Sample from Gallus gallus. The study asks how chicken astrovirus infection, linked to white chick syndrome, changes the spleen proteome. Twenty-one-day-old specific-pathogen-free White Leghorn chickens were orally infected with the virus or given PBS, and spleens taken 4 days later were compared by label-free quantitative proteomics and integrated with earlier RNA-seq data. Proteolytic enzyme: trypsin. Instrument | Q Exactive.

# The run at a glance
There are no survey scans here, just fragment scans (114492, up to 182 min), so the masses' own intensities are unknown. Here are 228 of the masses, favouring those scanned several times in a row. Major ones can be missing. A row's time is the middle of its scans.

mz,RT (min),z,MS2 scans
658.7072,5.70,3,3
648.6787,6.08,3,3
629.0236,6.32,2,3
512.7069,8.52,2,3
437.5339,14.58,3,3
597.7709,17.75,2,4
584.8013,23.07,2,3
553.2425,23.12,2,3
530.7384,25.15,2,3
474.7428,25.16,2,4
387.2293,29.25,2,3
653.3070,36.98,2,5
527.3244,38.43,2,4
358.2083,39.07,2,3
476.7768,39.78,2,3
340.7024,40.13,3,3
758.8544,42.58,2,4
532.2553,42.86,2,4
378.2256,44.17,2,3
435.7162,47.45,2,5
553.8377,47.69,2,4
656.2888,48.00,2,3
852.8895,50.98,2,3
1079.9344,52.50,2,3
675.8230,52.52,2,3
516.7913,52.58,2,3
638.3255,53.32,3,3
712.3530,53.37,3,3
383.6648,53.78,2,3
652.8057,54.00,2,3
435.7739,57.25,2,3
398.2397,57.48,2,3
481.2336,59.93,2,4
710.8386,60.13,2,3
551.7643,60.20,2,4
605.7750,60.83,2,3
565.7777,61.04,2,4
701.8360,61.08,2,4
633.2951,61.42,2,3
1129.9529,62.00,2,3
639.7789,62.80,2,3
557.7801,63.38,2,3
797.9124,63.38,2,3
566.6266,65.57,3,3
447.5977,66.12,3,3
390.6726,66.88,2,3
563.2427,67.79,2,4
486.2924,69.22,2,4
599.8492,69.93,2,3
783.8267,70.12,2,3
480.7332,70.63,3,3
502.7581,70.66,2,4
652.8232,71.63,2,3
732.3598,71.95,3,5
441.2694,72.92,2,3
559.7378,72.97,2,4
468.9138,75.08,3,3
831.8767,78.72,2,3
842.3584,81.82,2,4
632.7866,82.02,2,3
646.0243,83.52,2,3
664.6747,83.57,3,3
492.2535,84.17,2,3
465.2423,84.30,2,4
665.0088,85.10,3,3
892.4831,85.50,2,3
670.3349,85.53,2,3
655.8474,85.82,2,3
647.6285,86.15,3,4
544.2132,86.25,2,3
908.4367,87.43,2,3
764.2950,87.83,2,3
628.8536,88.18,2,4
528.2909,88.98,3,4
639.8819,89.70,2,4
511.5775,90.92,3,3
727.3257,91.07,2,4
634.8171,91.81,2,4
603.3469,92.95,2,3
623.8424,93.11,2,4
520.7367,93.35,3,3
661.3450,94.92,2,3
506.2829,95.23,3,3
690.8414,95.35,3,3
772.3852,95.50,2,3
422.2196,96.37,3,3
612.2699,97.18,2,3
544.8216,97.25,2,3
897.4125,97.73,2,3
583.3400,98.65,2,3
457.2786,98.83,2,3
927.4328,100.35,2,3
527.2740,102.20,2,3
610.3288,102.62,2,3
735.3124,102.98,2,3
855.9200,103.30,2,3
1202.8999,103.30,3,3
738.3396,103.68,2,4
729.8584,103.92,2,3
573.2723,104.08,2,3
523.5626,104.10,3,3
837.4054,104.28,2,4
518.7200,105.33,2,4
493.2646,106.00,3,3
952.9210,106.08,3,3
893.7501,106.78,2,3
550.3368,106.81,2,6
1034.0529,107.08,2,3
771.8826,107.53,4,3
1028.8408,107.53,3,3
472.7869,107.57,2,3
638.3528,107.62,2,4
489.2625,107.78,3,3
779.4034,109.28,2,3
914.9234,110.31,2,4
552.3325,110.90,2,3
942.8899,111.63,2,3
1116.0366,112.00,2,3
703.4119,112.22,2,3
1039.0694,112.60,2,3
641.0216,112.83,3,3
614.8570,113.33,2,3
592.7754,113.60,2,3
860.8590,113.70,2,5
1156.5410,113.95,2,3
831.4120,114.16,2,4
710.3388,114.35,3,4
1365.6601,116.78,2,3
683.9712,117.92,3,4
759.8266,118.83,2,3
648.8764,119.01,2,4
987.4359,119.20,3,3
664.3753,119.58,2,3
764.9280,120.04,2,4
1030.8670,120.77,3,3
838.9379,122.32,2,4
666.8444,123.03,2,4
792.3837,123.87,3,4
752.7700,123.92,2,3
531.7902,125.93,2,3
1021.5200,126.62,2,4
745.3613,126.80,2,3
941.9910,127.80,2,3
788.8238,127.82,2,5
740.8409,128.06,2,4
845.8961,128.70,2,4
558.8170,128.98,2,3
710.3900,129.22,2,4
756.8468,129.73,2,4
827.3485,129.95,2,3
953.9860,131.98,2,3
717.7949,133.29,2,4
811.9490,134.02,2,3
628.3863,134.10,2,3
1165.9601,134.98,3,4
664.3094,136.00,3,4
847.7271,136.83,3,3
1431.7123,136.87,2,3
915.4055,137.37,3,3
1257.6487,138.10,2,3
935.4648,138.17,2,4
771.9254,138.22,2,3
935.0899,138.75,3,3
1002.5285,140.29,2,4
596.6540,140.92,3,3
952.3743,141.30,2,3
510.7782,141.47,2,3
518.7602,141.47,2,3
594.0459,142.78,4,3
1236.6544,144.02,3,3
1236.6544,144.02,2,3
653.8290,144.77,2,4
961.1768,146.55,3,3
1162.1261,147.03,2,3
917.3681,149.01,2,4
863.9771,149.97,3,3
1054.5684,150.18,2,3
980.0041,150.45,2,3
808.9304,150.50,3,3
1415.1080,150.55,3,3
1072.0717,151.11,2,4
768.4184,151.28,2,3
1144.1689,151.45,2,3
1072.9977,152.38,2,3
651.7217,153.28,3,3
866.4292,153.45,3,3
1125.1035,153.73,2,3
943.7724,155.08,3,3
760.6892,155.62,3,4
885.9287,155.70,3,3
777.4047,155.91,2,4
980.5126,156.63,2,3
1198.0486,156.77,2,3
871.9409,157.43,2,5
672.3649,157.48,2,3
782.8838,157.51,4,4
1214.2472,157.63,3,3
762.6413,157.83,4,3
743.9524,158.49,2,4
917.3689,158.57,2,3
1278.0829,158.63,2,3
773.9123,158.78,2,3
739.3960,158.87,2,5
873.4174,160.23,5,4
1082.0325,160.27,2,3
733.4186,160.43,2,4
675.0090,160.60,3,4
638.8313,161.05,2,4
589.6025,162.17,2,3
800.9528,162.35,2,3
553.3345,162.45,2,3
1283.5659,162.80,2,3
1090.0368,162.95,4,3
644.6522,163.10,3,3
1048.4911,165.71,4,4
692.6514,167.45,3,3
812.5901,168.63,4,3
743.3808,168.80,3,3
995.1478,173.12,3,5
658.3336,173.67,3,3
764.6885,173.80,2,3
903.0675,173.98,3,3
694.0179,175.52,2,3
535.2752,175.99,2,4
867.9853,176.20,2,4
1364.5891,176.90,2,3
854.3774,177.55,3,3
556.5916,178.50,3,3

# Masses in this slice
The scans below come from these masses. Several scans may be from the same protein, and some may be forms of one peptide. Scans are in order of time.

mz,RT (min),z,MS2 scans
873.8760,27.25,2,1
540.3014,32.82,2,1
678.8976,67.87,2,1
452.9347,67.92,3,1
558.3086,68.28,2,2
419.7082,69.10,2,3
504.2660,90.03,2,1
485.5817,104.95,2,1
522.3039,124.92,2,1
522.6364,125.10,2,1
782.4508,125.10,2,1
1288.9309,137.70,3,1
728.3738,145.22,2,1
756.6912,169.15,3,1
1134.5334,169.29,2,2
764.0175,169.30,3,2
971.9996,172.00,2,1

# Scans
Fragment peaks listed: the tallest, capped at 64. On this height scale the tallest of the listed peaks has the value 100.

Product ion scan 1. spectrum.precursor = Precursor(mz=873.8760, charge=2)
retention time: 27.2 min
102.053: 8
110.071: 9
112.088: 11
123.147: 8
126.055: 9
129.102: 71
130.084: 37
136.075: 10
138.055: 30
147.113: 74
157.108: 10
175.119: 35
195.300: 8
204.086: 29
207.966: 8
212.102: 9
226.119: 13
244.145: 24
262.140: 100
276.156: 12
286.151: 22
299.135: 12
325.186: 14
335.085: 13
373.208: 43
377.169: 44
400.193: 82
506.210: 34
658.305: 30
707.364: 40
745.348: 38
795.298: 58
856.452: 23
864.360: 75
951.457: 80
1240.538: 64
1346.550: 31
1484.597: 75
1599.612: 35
Assignment: RENPPIEDSSDEDDK selected as M+1, 99%
Peak annotations: 112.09 [R-NH3 immonium], 129.10 [y1-H2O], 147.11 [y1], 212.10 [NP internal], 262.14 [y2], 286.15 [b2], 377.17 [y3], 400.19 [b3], 506.21 [y4], 795.30 [y7], 864.36 [precursor-H2O^2], 951.46 [b8], 1240.54 [b11], 1346.55 [y12], 1484.60 [b13], 1599.61 [b14]

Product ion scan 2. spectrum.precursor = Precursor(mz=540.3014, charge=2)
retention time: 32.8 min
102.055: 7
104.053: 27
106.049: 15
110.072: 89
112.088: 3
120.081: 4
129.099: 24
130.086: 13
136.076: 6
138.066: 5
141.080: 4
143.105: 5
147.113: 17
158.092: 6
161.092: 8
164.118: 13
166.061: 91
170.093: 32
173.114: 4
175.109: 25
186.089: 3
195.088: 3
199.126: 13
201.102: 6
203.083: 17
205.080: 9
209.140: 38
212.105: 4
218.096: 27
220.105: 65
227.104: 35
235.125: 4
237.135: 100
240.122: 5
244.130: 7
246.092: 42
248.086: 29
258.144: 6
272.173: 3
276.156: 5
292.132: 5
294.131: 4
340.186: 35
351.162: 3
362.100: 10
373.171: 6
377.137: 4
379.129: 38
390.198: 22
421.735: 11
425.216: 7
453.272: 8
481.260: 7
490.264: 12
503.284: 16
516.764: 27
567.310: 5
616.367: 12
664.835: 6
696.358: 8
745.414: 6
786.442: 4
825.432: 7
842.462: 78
Assignment: VHPEIINEK selected as M+1, 99%
Peak annotations: 102.06 [E immonium], 110.07 [H immonium], 130.09 [y1-NH3], 147.11 [y1], 209.14 [a2], 237.14 [b2], 258.14 [y2-H2O], 276.16 [y2], 340.19 [PEI internal], 373.17 [y3-NH3], 390.20 [y3], 421.74 [y7^2], 453.27 [PEII internal], 481.26 [y8-H2O^2], 490.26 [y8^2], 503.28 [y4], 567.31 [PEIIN internal], 616.37 [y5], 696.36 [PEIINE internal], 745.41 [y6], 825.43 [y7-NH3], 842.46 [y7]

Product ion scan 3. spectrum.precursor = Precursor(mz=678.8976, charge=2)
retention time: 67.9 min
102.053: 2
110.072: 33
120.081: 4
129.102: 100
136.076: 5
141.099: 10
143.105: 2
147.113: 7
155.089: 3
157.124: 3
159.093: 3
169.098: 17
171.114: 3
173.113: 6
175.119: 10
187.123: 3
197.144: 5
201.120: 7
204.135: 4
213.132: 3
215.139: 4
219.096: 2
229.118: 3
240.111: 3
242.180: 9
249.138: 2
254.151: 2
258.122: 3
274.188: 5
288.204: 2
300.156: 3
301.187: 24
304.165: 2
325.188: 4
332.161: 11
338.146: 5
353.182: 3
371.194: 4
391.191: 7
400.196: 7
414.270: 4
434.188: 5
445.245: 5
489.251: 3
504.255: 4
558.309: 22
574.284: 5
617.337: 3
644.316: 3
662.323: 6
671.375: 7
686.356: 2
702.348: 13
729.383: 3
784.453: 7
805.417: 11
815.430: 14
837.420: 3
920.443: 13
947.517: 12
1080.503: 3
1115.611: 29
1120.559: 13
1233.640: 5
Assignment: LKPAYLEQLPGK, 99%
Peak annotations: 129.10 [y1-H2O], 136.08 [Y immonium], 147.11 [y1], 204.14 [y2], 301.19 [y3], 332.16 [PAY internal], 353.18 [LEQ-H2O internal], 371.19 [LEQ internal], 414.27 [y4], 445.25 [PAYL internal], 558.31 [y10^2], 574.28 [PAYLE internal], 671.38 [y6], 702.35 [PAYLEQ internal], 784.45 [y7], 947.52 [y8], 1115.61 [y10]

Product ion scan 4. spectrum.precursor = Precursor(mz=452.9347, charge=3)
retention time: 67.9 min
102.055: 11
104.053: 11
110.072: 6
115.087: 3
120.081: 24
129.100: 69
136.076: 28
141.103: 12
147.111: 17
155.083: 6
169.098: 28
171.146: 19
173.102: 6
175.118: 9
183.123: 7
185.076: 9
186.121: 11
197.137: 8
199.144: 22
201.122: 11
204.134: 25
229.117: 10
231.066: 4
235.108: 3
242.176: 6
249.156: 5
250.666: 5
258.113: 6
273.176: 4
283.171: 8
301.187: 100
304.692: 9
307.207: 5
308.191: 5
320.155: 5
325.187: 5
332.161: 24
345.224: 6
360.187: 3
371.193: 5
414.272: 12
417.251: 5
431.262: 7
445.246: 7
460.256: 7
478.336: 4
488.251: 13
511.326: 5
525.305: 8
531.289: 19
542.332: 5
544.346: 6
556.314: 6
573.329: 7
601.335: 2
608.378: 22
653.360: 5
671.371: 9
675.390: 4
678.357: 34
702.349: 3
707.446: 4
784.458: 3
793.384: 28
Same neutral mass as scan 3, at another charge and at about the same time. The peaks in common include that scan's y1, y2, y3, y4, y6 and y7.
Assignment: LKPAYLEQLPGK, 99%
Peak annotations: 102.06 [E immonium], 129.10 [y1-H2O], 136.08 [Y immonium], 147.11 [y1], 204.13 [y2], 301.19 [y3], 332.16 [PAY internal], 371.19 [LEQ internal], 414.27 [y4], 445.25 [PAYL internal], 460.26 [KPAY internal], 525.31 [y5-NH3], 542.33 [y5], 556.31 [b5-NH3], 653.36 [y6-H2O], 671.37 [y6], 702.35 [PAYLEQ internal], 784.46 [y7]

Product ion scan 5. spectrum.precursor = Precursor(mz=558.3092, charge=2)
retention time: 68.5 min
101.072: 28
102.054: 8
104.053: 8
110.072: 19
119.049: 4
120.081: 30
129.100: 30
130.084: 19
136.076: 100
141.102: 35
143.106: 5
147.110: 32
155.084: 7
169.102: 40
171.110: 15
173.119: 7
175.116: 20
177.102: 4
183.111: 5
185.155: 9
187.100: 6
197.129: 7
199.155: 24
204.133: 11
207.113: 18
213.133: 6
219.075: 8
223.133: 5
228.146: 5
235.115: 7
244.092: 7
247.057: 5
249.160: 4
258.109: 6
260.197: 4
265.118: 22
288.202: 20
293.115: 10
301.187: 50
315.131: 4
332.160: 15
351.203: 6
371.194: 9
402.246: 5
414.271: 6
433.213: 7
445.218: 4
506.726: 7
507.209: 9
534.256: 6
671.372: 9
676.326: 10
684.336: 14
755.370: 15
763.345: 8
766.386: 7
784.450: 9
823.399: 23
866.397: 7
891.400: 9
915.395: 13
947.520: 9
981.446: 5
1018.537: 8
Against scan 3, the neutral mass is about 241.18 Da lighter. Shared peaks include scan 3's y1, y2, y3, y4, y6, y7 and y8.
Assignment: PAYLEQLPGK, 99%
Peak annotations: 101.07 [Q immonium], 102.05 [E immonium], 130.08 [y1-NH3], 136.08 [Y immonium], 141.10 [a2], 147.11 [y1], 204.13 [y2], 301.19 [y3], 332.16 [b3], 371.19 [LEQ internal], 414.27 [y4], 534.26 [YLEQ internal], 671.37 [y6], 684.34 [b6-H2O], 784.45 [y7], 947.52 [y8]

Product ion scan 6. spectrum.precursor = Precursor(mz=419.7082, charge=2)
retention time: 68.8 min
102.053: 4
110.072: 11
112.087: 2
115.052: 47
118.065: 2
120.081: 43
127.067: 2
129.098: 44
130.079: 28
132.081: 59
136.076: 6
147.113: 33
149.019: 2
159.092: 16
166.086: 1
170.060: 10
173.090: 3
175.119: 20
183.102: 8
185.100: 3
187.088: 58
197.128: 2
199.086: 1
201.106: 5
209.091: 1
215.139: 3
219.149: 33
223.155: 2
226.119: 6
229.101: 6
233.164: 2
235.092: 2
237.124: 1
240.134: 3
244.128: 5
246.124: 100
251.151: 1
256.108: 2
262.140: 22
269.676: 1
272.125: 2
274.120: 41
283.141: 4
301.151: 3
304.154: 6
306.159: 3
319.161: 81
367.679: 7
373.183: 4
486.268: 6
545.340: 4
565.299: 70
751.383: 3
Assignment: SWFVGDK, 95%
Peak annotations: 120.08 [F immonium], 147.11 [y1], 159.09 [W immonium], 201.11 [y4-NH3^2], 244.13 [y2-H2O], 246.12 [a2], 256.11 [b2-H2O], 262.14 [y2], 272.13 [VGD internal], 274.12 [b2], 301.15 [y3-H2O], 319.16 [y3], 367.68 [y6-NH3^2], 565.30 [y5], 751.38 [y6]

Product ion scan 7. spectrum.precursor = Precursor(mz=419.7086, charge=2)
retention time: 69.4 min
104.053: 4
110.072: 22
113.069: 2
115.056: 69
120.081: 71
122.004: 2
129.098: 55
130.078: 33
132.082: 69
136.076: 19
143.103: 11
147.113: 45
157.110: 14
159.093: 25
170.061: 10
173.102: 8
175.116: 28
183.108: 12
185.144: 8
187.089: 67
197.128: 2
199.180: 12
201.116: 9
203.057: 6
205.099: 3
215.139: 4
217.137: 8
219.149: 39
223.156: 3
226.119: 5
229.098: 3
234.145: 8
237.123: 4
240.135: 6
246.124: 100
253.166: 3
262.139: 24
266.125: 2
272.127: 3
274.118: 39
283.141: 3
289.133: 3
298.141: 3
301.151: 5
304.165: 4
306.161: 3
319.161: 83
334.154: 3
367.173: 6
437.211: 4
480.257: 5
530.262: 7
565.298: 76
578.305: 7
The same precursor as scan 6. The peaks in common include scan 6's b2, y1, y2, y3 and y5.
Assignment: SWFVGDK, 80%
Peak annotations: 120.08 [F immonium], 147.11 [y1], 159.09 [W immonium], 246.12 [a2], 262.14 [y2], 274.12 [b2], 301.15 [y3-H2O], 304.17 [FVG internal], 306.16 [WF-CO internal], 319.16 [y3], 334.15 [WF internal], 565.30 [y5]

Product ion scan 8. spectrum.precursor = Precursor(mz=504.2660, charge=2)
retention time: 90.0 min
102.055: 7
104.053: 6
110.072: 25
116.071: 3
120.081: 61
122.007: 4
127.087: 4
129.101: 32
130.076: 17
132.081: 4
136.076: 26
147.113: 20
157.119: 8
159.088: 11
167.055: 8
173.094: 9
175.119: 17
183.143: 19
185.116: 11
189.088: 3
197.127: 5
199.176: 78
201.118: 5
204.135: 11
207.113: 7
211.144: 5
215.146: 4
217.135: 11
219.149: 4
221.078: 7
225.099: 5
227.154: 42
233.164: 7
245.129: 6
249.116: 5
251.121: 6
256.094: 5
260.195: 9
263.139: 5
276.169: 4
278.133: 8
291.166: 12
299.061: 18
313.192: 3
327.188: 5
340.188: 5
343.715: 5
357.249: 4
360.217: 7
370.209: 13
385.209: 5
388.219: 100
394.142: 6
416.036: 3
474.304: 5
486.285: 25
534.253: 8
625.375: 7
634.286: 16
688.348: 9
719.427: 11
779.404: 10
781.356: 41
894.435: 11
Assignment: ILFMDPSGK, 99%
Peak annotations: 104.05 [M immonium], 120.08 [F immonium], 129.10 [y1-H2O], 147.11 [y1], 204.14 [y2], 291.17 [y3], 370.21 [y4-H2O], 388.22 [y4], 394.14 [FMD internal], 634.29 [y6], 781.36 [y7], 894.44 [y8]

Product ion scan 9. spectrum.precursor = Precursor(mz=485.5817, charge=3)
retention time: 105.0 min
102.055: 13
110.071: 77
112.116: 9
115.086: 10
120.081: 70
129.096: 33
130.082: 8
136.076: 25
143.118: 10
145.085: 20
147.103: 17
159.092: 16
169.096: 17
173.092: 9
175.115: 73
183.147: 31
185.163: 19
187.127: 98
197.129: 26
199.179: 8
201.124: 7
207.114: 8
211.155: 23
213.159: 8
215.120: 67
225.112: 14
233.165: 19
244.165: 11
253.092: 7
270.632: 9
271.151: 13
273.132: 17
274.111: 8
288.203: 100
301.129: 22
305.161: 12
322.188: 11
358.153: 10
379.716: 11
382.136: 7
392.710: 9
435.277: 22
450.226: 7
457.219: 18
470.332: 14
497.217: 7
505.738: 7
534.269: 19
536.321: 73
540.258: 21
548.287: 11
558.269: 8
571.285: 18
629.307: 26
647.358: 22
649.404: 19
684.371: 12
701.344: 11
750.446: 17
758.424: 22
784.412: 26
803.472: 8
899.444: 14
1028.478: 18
Assignment: VDVLEN(+0.98)HLMDLR, 99%
Peak annotations: 102.06 [E immonium], 110.07 [H immonium], 288.20 [y2], 382.14 [EN(+0.98)H internal], 392.71 [y6^2], 450.23 [y7^2], 497.22 [N(+0.98)HLM internal], 505.74 [y8-H2O^2], 534.27 [y4], 571.29 [y9^2], 647.36 [y5], 784.41 [y6], 899.44 [y7], 1028.48 [y8]

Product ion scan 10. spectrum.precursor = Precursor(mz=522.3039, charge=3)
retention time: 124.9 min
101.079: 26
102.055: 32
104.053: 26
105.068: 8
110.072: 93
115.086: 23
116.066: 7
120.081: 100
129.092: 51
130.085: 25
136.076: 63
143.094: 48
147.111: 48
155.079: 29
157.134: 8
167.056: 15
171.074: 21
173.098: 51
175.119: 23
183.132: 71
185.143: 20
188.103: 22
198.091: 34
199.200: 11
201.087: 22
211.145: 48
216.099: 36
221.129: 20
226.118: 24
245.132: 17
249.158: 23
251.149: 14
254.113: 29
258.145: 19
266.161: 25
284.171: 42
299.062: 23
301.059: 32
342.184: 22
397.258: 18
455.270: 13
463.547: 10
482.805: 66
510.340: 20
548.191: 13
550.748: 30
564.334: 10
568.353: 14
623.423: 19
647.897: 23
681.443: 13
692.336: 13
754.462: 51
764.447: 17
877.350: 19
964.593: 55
Assignment: EAAASGLPLMIIIHK selected as M+1, 99%
Peak annotations: 102.06 [a1], 104.05 [M immonium], 110.07 [H immonium], 130.09 [y1-NH3], 147.11 [y1], 201.09 [b2], 216.10 [ASG internal], 254.11 [b3-H2O], 258.15 [SGL internal], 266.16 [y2-H2O], 284.17 [y2], 342.18 [PLM internal], 397.26 [y3], 455.27 [LPLM internal], 482.81 [y8^2], 510.34 [y4], 568.35 [PLMII internal], 623.42 [y5], 754.46 [y6], 964.59 [y8]

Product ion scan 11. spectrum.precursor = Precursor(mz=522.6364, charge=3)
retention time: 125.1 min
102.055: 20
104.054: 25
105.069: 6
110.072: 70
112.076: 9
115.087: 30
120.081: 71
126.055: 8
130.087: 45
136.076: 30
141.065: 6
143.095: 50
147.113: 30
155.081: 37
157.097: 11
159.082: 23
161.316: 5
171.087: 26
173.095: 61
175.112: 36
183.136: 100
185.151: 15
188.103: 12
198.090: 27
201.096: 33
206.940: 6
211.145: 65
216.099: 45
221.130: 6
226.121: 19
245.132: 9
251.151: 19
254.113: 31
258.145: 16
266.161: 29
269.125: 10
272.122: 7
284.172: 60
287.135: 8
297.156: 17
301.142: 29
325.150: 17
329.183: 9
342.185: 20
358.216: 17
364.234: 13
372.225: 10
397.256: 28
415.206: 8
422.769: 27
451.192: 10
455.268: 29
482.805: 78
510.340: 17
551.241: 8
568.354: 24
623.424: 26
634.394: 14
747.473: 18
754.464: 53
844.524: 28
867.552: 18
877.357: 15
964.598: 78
Assignment: EAAASGLPLMIIIHK selected as M+2, 99%
Peak annotations: 102.06 [a1], 104.05 [M immonium], 110.07 [H immonium], 130.09 [y1-NH3], 147.11 [y1], 173.10 [a2], 216.10 [ASG internal], 254.11 [b3-H2O], 258.15 [SGL internal], 266.16 [y2-H2O], 272.12 [b3], 284.17 [y2], 287.14 [AASG internal], 325.15 [b4-H2O], 329.18 [ASGL internal], 342.19 [PLM internal], 358.22 [LMI internal], 364.23 [IIH internal], 397.26 [y3], 455.27 [LPLM internal], 482.81 [y8^2], 510.34 [y4], 568.35 [PLMII internal], 623.42 [y5], 754.46 [y6], 867.55 [y7], 964.60 [y8]

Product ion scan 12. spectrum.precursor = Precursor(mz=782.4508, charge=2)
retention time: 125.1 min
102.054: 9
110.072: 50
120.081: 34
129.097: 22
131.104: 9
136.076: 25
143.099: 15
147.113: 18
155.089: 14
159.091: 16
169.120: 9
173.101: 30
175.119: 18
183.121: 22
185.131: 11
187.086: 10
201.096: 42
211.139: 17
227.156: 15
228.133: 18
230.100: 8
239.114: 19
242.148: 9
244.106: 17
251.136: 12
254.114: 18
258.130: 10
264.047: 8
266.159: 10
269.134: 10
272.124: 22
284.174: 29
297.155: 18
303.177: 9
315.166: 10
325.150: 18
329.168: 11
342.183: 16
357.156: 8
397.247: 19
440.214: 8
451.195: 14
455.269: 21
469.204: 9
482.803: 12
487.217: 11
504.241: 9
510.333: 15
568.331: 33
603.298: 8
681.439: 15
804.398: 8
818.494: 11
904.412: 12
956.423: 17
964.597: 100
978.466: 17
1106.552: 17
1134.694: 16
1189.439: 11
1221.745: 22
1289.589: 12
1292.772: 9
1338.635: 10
Assignment: EAAASGLPLMIIIHK, 99%
Peak annotations: 102.05 [a1], 110.07 [H immonium], 147.11 [y1], 254.11 [b3-H2O], 266.16 [y2-H2O], 272.12 [b3], 284.17 [y2], 325.15 [b4-H2O], 342.18 [PLM internal], 455.27 [LPLM internal], 469.20 [b6-H2O], 482.80 [y8^2], 487.22 [b6], 510.33 [y4], 681.44 [PLMIII internal], 964.60 [y8], 1134.69 [y10], 1221.75 [y11], 1292.77 [y12]

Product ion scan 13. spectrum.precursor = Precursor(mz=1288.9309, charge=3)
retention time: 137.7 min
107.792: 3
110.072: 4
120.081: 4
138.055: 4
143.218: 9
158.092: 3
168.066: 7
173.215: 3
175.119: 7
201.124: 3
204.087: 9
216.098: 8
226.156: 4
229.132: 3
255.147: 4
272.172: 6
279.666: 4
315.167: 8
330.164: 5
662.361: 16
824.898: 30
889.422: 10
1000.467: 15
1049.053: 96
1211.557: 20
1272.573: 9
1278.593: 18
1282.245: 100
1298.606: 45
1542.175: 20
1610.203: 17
Assignment: EISELAHNFVMVNLEDDEEPKDEAFSPDGGYIPR selected as M+2, 55%
Peak annotations: 110.07 [H immonium], 120.08 [F immonium], 158.09 [y1-NH3], 175.12 [y1], 201.12 [IS internal], 226.16 [PK internal], 255.15 [y2-NH3], 272.17 [y2], 330.16 [b3], 662.36 [y6], 824.90 [y15^2], 889.42 [y16^2], 1211.56 [b21-H2O^2], 1282.25 [precursor-H2O^3], 1542.18 [y27^2]

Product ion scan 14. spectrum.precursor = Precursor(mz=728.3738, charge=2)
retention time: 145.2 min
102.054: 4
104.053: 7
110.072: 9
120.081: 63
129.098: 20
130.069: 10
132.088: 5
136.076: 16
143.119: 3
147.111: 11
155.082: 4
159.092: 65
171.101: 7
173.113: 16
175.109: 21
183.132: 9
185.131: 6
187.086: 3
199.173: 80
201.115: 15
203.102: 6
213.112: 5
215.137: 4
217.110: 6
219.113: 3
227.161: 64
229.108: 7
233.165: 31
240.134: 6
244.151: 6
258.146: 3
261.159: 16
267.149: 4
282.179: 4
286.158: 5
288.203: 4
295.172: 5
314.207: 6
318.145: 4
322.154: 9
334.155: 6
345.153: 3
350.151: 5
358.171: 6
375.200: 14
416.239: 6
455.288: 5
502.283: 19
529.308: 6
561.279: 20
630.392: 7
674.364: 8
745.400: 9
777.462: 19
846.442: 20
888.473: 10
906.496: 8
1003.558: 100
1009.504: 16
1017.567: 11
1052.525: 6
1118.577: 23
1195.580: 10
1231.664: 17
Assignment: IFWYTALWNNK, 99%
Peak annotations: 120.08 [F immonium], 136.08 [Y immonium], 147.11 [y1], 159.09 [W immonium], 233.17 [a2], 261.16 [b2], 358.17 [y3-NH3], 375.20 [y3], 561.28 [y4], 674.36 [y5], 745.40 [y6], 846.44 [y7], 1009.50 [y8], 1195.58 [b9]

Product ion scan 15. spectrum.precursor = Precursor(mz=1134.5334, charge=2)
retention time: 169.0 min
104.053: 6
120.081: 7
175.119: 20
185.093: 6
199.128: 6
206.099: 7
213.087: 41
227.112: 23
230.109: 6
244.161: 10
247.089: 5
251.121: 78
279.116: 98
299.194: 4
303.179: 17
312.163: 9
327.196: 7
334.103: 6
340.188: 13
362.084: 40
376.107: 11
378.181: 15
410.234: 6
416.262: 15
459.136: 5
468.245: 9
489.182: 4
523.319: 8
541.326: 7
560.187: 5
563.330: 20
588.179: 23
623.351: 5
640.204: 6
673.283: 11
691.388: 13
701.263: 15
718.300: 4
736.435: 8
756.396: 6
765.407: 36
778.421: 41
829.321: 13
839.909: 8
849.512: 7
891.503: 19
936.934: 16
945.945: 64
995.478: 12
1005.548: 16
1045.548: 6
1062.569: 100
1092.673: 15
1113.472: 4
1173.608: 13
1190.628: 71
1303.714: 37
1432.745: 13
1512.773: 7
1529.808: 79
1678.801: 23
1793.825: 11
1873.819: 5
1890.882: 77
Assignment: MFVPDC(+45.99)PELQGNLSQFLQR, 99%
Peak annotations: 104.05 [M immonium], 120.08 [F immonium], 175.12 [y1], 185.09 [PD-CO internal], 213.09 [PD internal], 251.12 [a2], 279.12 [b2], 303.18 [y2], 340.19 [PEL internal], 362.08 [PDC(+45.99) internal], 378.18 [b3], 416.26 [y3], 459.14 [PDC(+45.99)P internal], 468.25 [PELQ internal], 489.18 [C(+45.99)PEL internal], 563.33 [y4], 588.18 [PDC(+45.99)PE internal], 691.39 [y5], 701.26 [PDC(+45.99)PEL internal], 756.40 [y13-H2O^2], 765.41 [y13^2], 778.42 [y6], 839.91 [y14^2], 891.50 [y7], 936.93 [y16-H2O^2], 945.95 [y16^2], 995.48 [y17^2], 1005.55 [y8], 1045.55 [y9-NH3], 1062.57 [y9], 1173.61 [y10-NH3], 1190.63 [y10], 1303.71 [y11], 1432.75 [y12], 1512.77 [y13-NH3], 1529.81 [y13], 1678.80 [y14], 1793.83 [y15], 1890.88 [y16]

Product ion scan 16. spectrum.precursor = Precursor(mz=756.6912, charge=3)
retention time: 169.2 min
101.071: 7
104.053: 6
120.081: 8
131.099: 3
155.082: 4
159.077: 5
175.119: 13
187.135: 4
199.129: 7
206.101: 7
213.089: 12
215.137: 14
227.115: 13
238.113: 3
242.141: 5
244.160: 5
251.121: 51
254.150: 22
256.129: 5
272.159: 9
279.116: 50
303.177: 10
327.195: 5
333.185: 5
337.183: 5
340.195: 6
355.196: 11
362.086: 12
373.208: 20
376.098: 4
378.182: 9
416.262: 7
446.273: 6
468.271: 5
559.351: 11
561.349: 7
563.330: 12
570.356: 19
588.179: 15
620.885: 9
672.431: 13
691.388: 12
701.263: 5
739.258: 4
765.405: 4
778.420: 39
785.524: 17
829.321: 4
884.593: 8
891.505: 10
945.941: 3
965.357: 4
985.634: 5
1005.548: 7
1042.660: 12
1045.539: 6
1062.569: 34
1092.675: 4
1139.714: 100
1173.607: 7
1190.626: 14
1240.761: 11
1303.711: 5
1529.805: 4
Same neutral mass as scan 15, in a different charge state and at about the same time. Shared peaks include scan 15's y7, y8, y9, y10, y11, y13, y13^2 and y16^2.
Assignment: MFVPDC(+45.99)PELQGNLSQFLQR, 99%
Peak annotations: 101.07 [Q immonium], 104.05 [M immonium], 120.08 [F immonium], 175.12 [y1], 213.09 [PD internal], 251.12 [a2], 279.12 [b2], 303.18 [y2], 362.09 [PDC(+45.99) internal], 376.10 [C(+45.99)PE internal], 378.18 [b3], 416.26 [y3], 563.33 [y4], 588.18 [PDC(+45.99)PE internal], 691.39 [y5], 701.26 [PDC(+45.99)PEL internal], 739.26 [b6], 765.41 [y13^2], 778.42 [y6], 891.51 [y7], 945.94 [y16^2], 965.36 [b8], 1005.55 [y8], 1045.54 [y9-NH3], 1062.57 [y9], 1173.61 [y10-NH3], 1190.63 [y10], 1303.71 [y11], 1529.81 [y13]

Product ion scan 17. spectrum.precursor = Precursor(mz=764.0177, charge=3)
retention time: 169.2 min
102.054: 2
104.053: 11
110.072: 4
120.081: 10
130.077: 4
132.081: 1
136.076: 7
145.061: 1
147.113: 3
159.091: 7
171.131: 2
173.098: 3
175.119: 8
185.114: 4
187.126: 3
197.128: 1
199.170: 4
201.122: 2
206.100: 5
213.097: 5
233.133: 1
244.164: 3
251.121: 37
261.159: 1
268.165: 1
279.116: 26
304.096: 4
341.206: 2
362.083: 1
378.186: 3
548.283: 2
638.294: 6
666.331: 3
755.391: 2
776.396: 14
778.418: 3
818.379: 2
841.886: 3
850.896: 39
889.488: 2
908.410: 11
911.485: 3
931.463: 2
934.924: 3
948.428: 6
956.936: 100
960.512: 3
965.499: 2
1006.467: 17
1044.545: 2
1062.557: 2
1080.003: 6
Against scan 15, the neutral mass is about 21.98 Da heavier. Shared peaks include that scan's b2, b3, y1, y6 and y9. Shifted by that mass, divided by the ion's charge: that scan's y13^2 to 776.40, y14^2 to 850.90, y16^2 to 956.94, y17^2 to 1006.47.
Assignment: MFVPDC(+45.99)PELQGNLSQFLQR with a sodium ion in place of a proton (+21.982 Da); the site is not settled, 90%
Peak annotations: 104.05 [M immonium], 120.08 [F immonium], 175.12 [y1], 197.13 [VP internal], 201.12 [LS internal], 251.12 [a2], 261.16 [FL internal], 279.12 [b2], 362.08 [PDC(+45.99) internal], 378.19 [b3], 638.29 [y16^3], 776.40 [y13^2], 778.42 [y6], 841.89 [y14-H2O^2], 850.90 [y14^2], 908.41 [y15^2], 948.43 [y16-NH3^2], 956.94 [y16^2], 1006.47 [y17^2], 1044.55 [y9-H2O], 1062.56 [y9], 1080.00 [y18^2]

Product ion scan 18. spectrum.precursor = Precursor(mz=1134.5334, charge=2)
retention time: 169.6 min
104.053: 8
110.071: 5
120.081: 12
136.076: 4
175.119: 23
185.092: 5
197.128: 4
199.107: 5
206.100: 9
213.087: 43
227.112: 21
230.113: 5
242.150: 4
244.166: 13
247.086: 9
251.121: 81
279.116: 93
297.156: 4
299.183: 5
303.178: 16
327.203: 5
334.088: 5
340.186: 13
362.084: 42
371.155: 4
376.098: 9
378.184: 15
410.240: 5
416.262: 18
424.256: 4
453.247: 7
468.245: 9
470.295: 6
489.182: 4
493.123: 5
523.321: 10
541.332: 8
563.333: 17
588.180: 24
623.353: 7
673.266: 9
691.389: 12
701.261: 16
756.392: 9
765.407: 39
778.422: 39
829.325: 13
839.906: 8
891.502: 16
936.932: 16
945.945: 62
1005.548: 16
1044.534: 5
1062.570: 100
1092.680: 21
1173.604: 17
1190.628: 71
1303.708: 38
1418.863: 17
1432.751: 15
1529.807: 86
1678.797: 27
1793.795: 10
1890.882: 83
Same precursor as scan 15. Recurring here: scan 15's y11, y12, y13, y13^2, y14, y14^2, y16 and y16^2.
Assignment: MFVPDC(+45.99)PELQGNLSQFLQR, 99%
Peak annotations: 104.05 [M immonium], 120.08 [F immonium], 175.12 [y1], 185.09 [PD-CO internal], 197.13 [VP internal], 213.09 [PD internal], 242.15 [LQ internal], 251.12 [a2], 279.12 [b2], 303.18 [y2], 340.19 [PEL internal], 362.08 [PDC(+45.99) internal], 376.10 [C(+45.99)PE internal], 378.18 [b3], 416.26 [y3], 468.25 [PELQ internal], 489.18 [C(+45.99)PEL internal], 563.33 [y4], 588.18 [PDC(+45.99)PE internal], 691.39 [y5], 701.26 [PDC(+45.99)PEL internal], 765.41 [y13^2], 778.42 [y6], 839.91 [y14^2], 891.50 [y7], 936.93 [y16-H2O^2], 945.95 [y16^2], 1005.55 [y8], 1062.57 [y9], 1173.60 [y10-NH3], 1190.63 [y10], 1303.71 [y11], 1432.75 [y12], 1529.81 [y13], 1678.80 [y14], 1890.88 [y16]

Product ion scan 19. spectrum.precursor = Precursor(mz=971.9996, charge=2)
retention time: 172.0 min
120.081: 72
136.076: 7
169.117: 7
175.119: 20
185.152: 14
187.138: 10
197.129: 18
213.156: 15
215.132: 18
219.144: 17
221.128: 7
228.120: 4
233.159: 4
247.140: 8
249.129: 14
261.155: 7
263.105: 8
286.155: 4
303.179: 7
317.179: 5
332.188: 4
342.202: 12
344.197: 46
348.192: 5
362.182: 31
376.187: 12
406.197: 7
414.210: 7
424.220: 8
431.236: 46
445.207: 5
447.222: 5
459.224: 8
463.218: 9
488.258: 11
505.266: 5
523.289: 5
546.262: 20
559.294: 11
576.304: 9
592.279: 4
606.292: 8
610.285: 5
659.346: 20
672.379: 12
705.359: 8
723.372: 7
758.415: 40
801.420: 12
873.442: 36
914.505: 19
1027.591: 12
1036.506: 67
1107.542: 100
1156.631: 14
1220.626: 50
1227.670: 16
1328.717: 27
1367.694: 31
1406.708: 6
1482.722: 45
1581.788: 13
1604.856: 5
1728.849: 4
Assignment: LTFVDFLAYDVLDQQR, 99%
Peak annotations: 120.08 [F immonium], 136.08 [Y immonium], 175.12 [y1], 197.13 [b2-H2O], 263.11 [DF internal], 303.18 [y2], 344.20 [b3-H2O], 348.19 [TFV internal], 376.19 [DFL internal], 414.21 [y3-NH3], 431.24 [y3], 447.22 [DFLA internal], 463.22 [TFVD internal], 546.26 [y4], 576.30 [b5], 659.35 [y5], 705.36 [b6-H2O], 723.37 [b6], 758.42 [y6], 873.44 [y7], 1036.51 [y8], 1107.54 [y9], 1220.63 [y10], 1367.69 [y11], 1482.72 [y12], 1581.79 [y13], 1728.85 [y14]

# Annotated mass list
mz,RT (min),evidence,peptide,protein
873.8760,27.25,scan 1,RENPPIEDSSDEDDK selected as M+1,STT3B
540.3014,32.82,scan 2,VHPEIINEK selected as M+1,TXNDC12
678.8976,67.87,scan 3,LKPAYLEQLPGK,GSTM2
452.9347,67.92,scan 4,LKPAYLEQLPGK,GSTM2
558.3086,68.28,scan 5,PAYLEQLPGK,GSTM2
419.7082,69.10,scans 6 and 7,SWFVGDK,GSTM2
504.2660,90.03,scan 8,ILFMDPSGK,TXNDC12
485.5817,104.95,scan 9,VDVLEN(+0.98)HLMDLR,GSTM2
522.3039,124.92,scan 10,EAAASGLPLMIIIHK selected as M+1,TXNDC12
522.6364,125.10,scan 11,EAAASGLPLMIIIHK selected as M+2,TXNDC12
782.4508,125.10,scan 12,EAAASGLPLMIIIHK,TXNDC12
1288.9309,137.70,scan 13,EISELAHNFVMVNLEDDEEPKDEAFSPDGGYIPR selected as M+2 (uncertain),"TXNDC12, if the peptide is right"
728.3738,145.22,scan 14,IFWYTALWNNK,GSTM2
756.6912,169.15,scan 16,MFVPDC(+45.99)PELQGNLSQFLQR,GSTM2
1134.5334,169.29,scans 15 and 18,MFVPDC(+45.99)PELQGNLSQFLQR,GSTM2
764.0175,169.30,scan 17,"MFVPDC(+45.99)PELQGNLSQFLQR plus a sodium ion in place of a proton (+21.982 Da), site not determined",GSTM2
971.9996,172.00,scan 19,LTFVDFLAYDVLDQQR,GSTM2

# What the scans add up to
- Scans 2, 8, 10, 11 and 12: 3 peptides of Thioredoxin domain-containing protein 12 (TXNDC12, A0A8V1A059). These scans cover residues 49-63 and 115-132 of its 172 residues. Scan 13 may belong here too.
- Scans 3, 4, 5, 6, 9, 14, 15, 16, 17, 18 and 19: 7 peptides of Glutathione S-transferase 2 (GSTM2, P20136). These scans cover residues 97-108, 123-134, 146-187 and 208-218 of its 220 residues. Scan 7 may belong here too.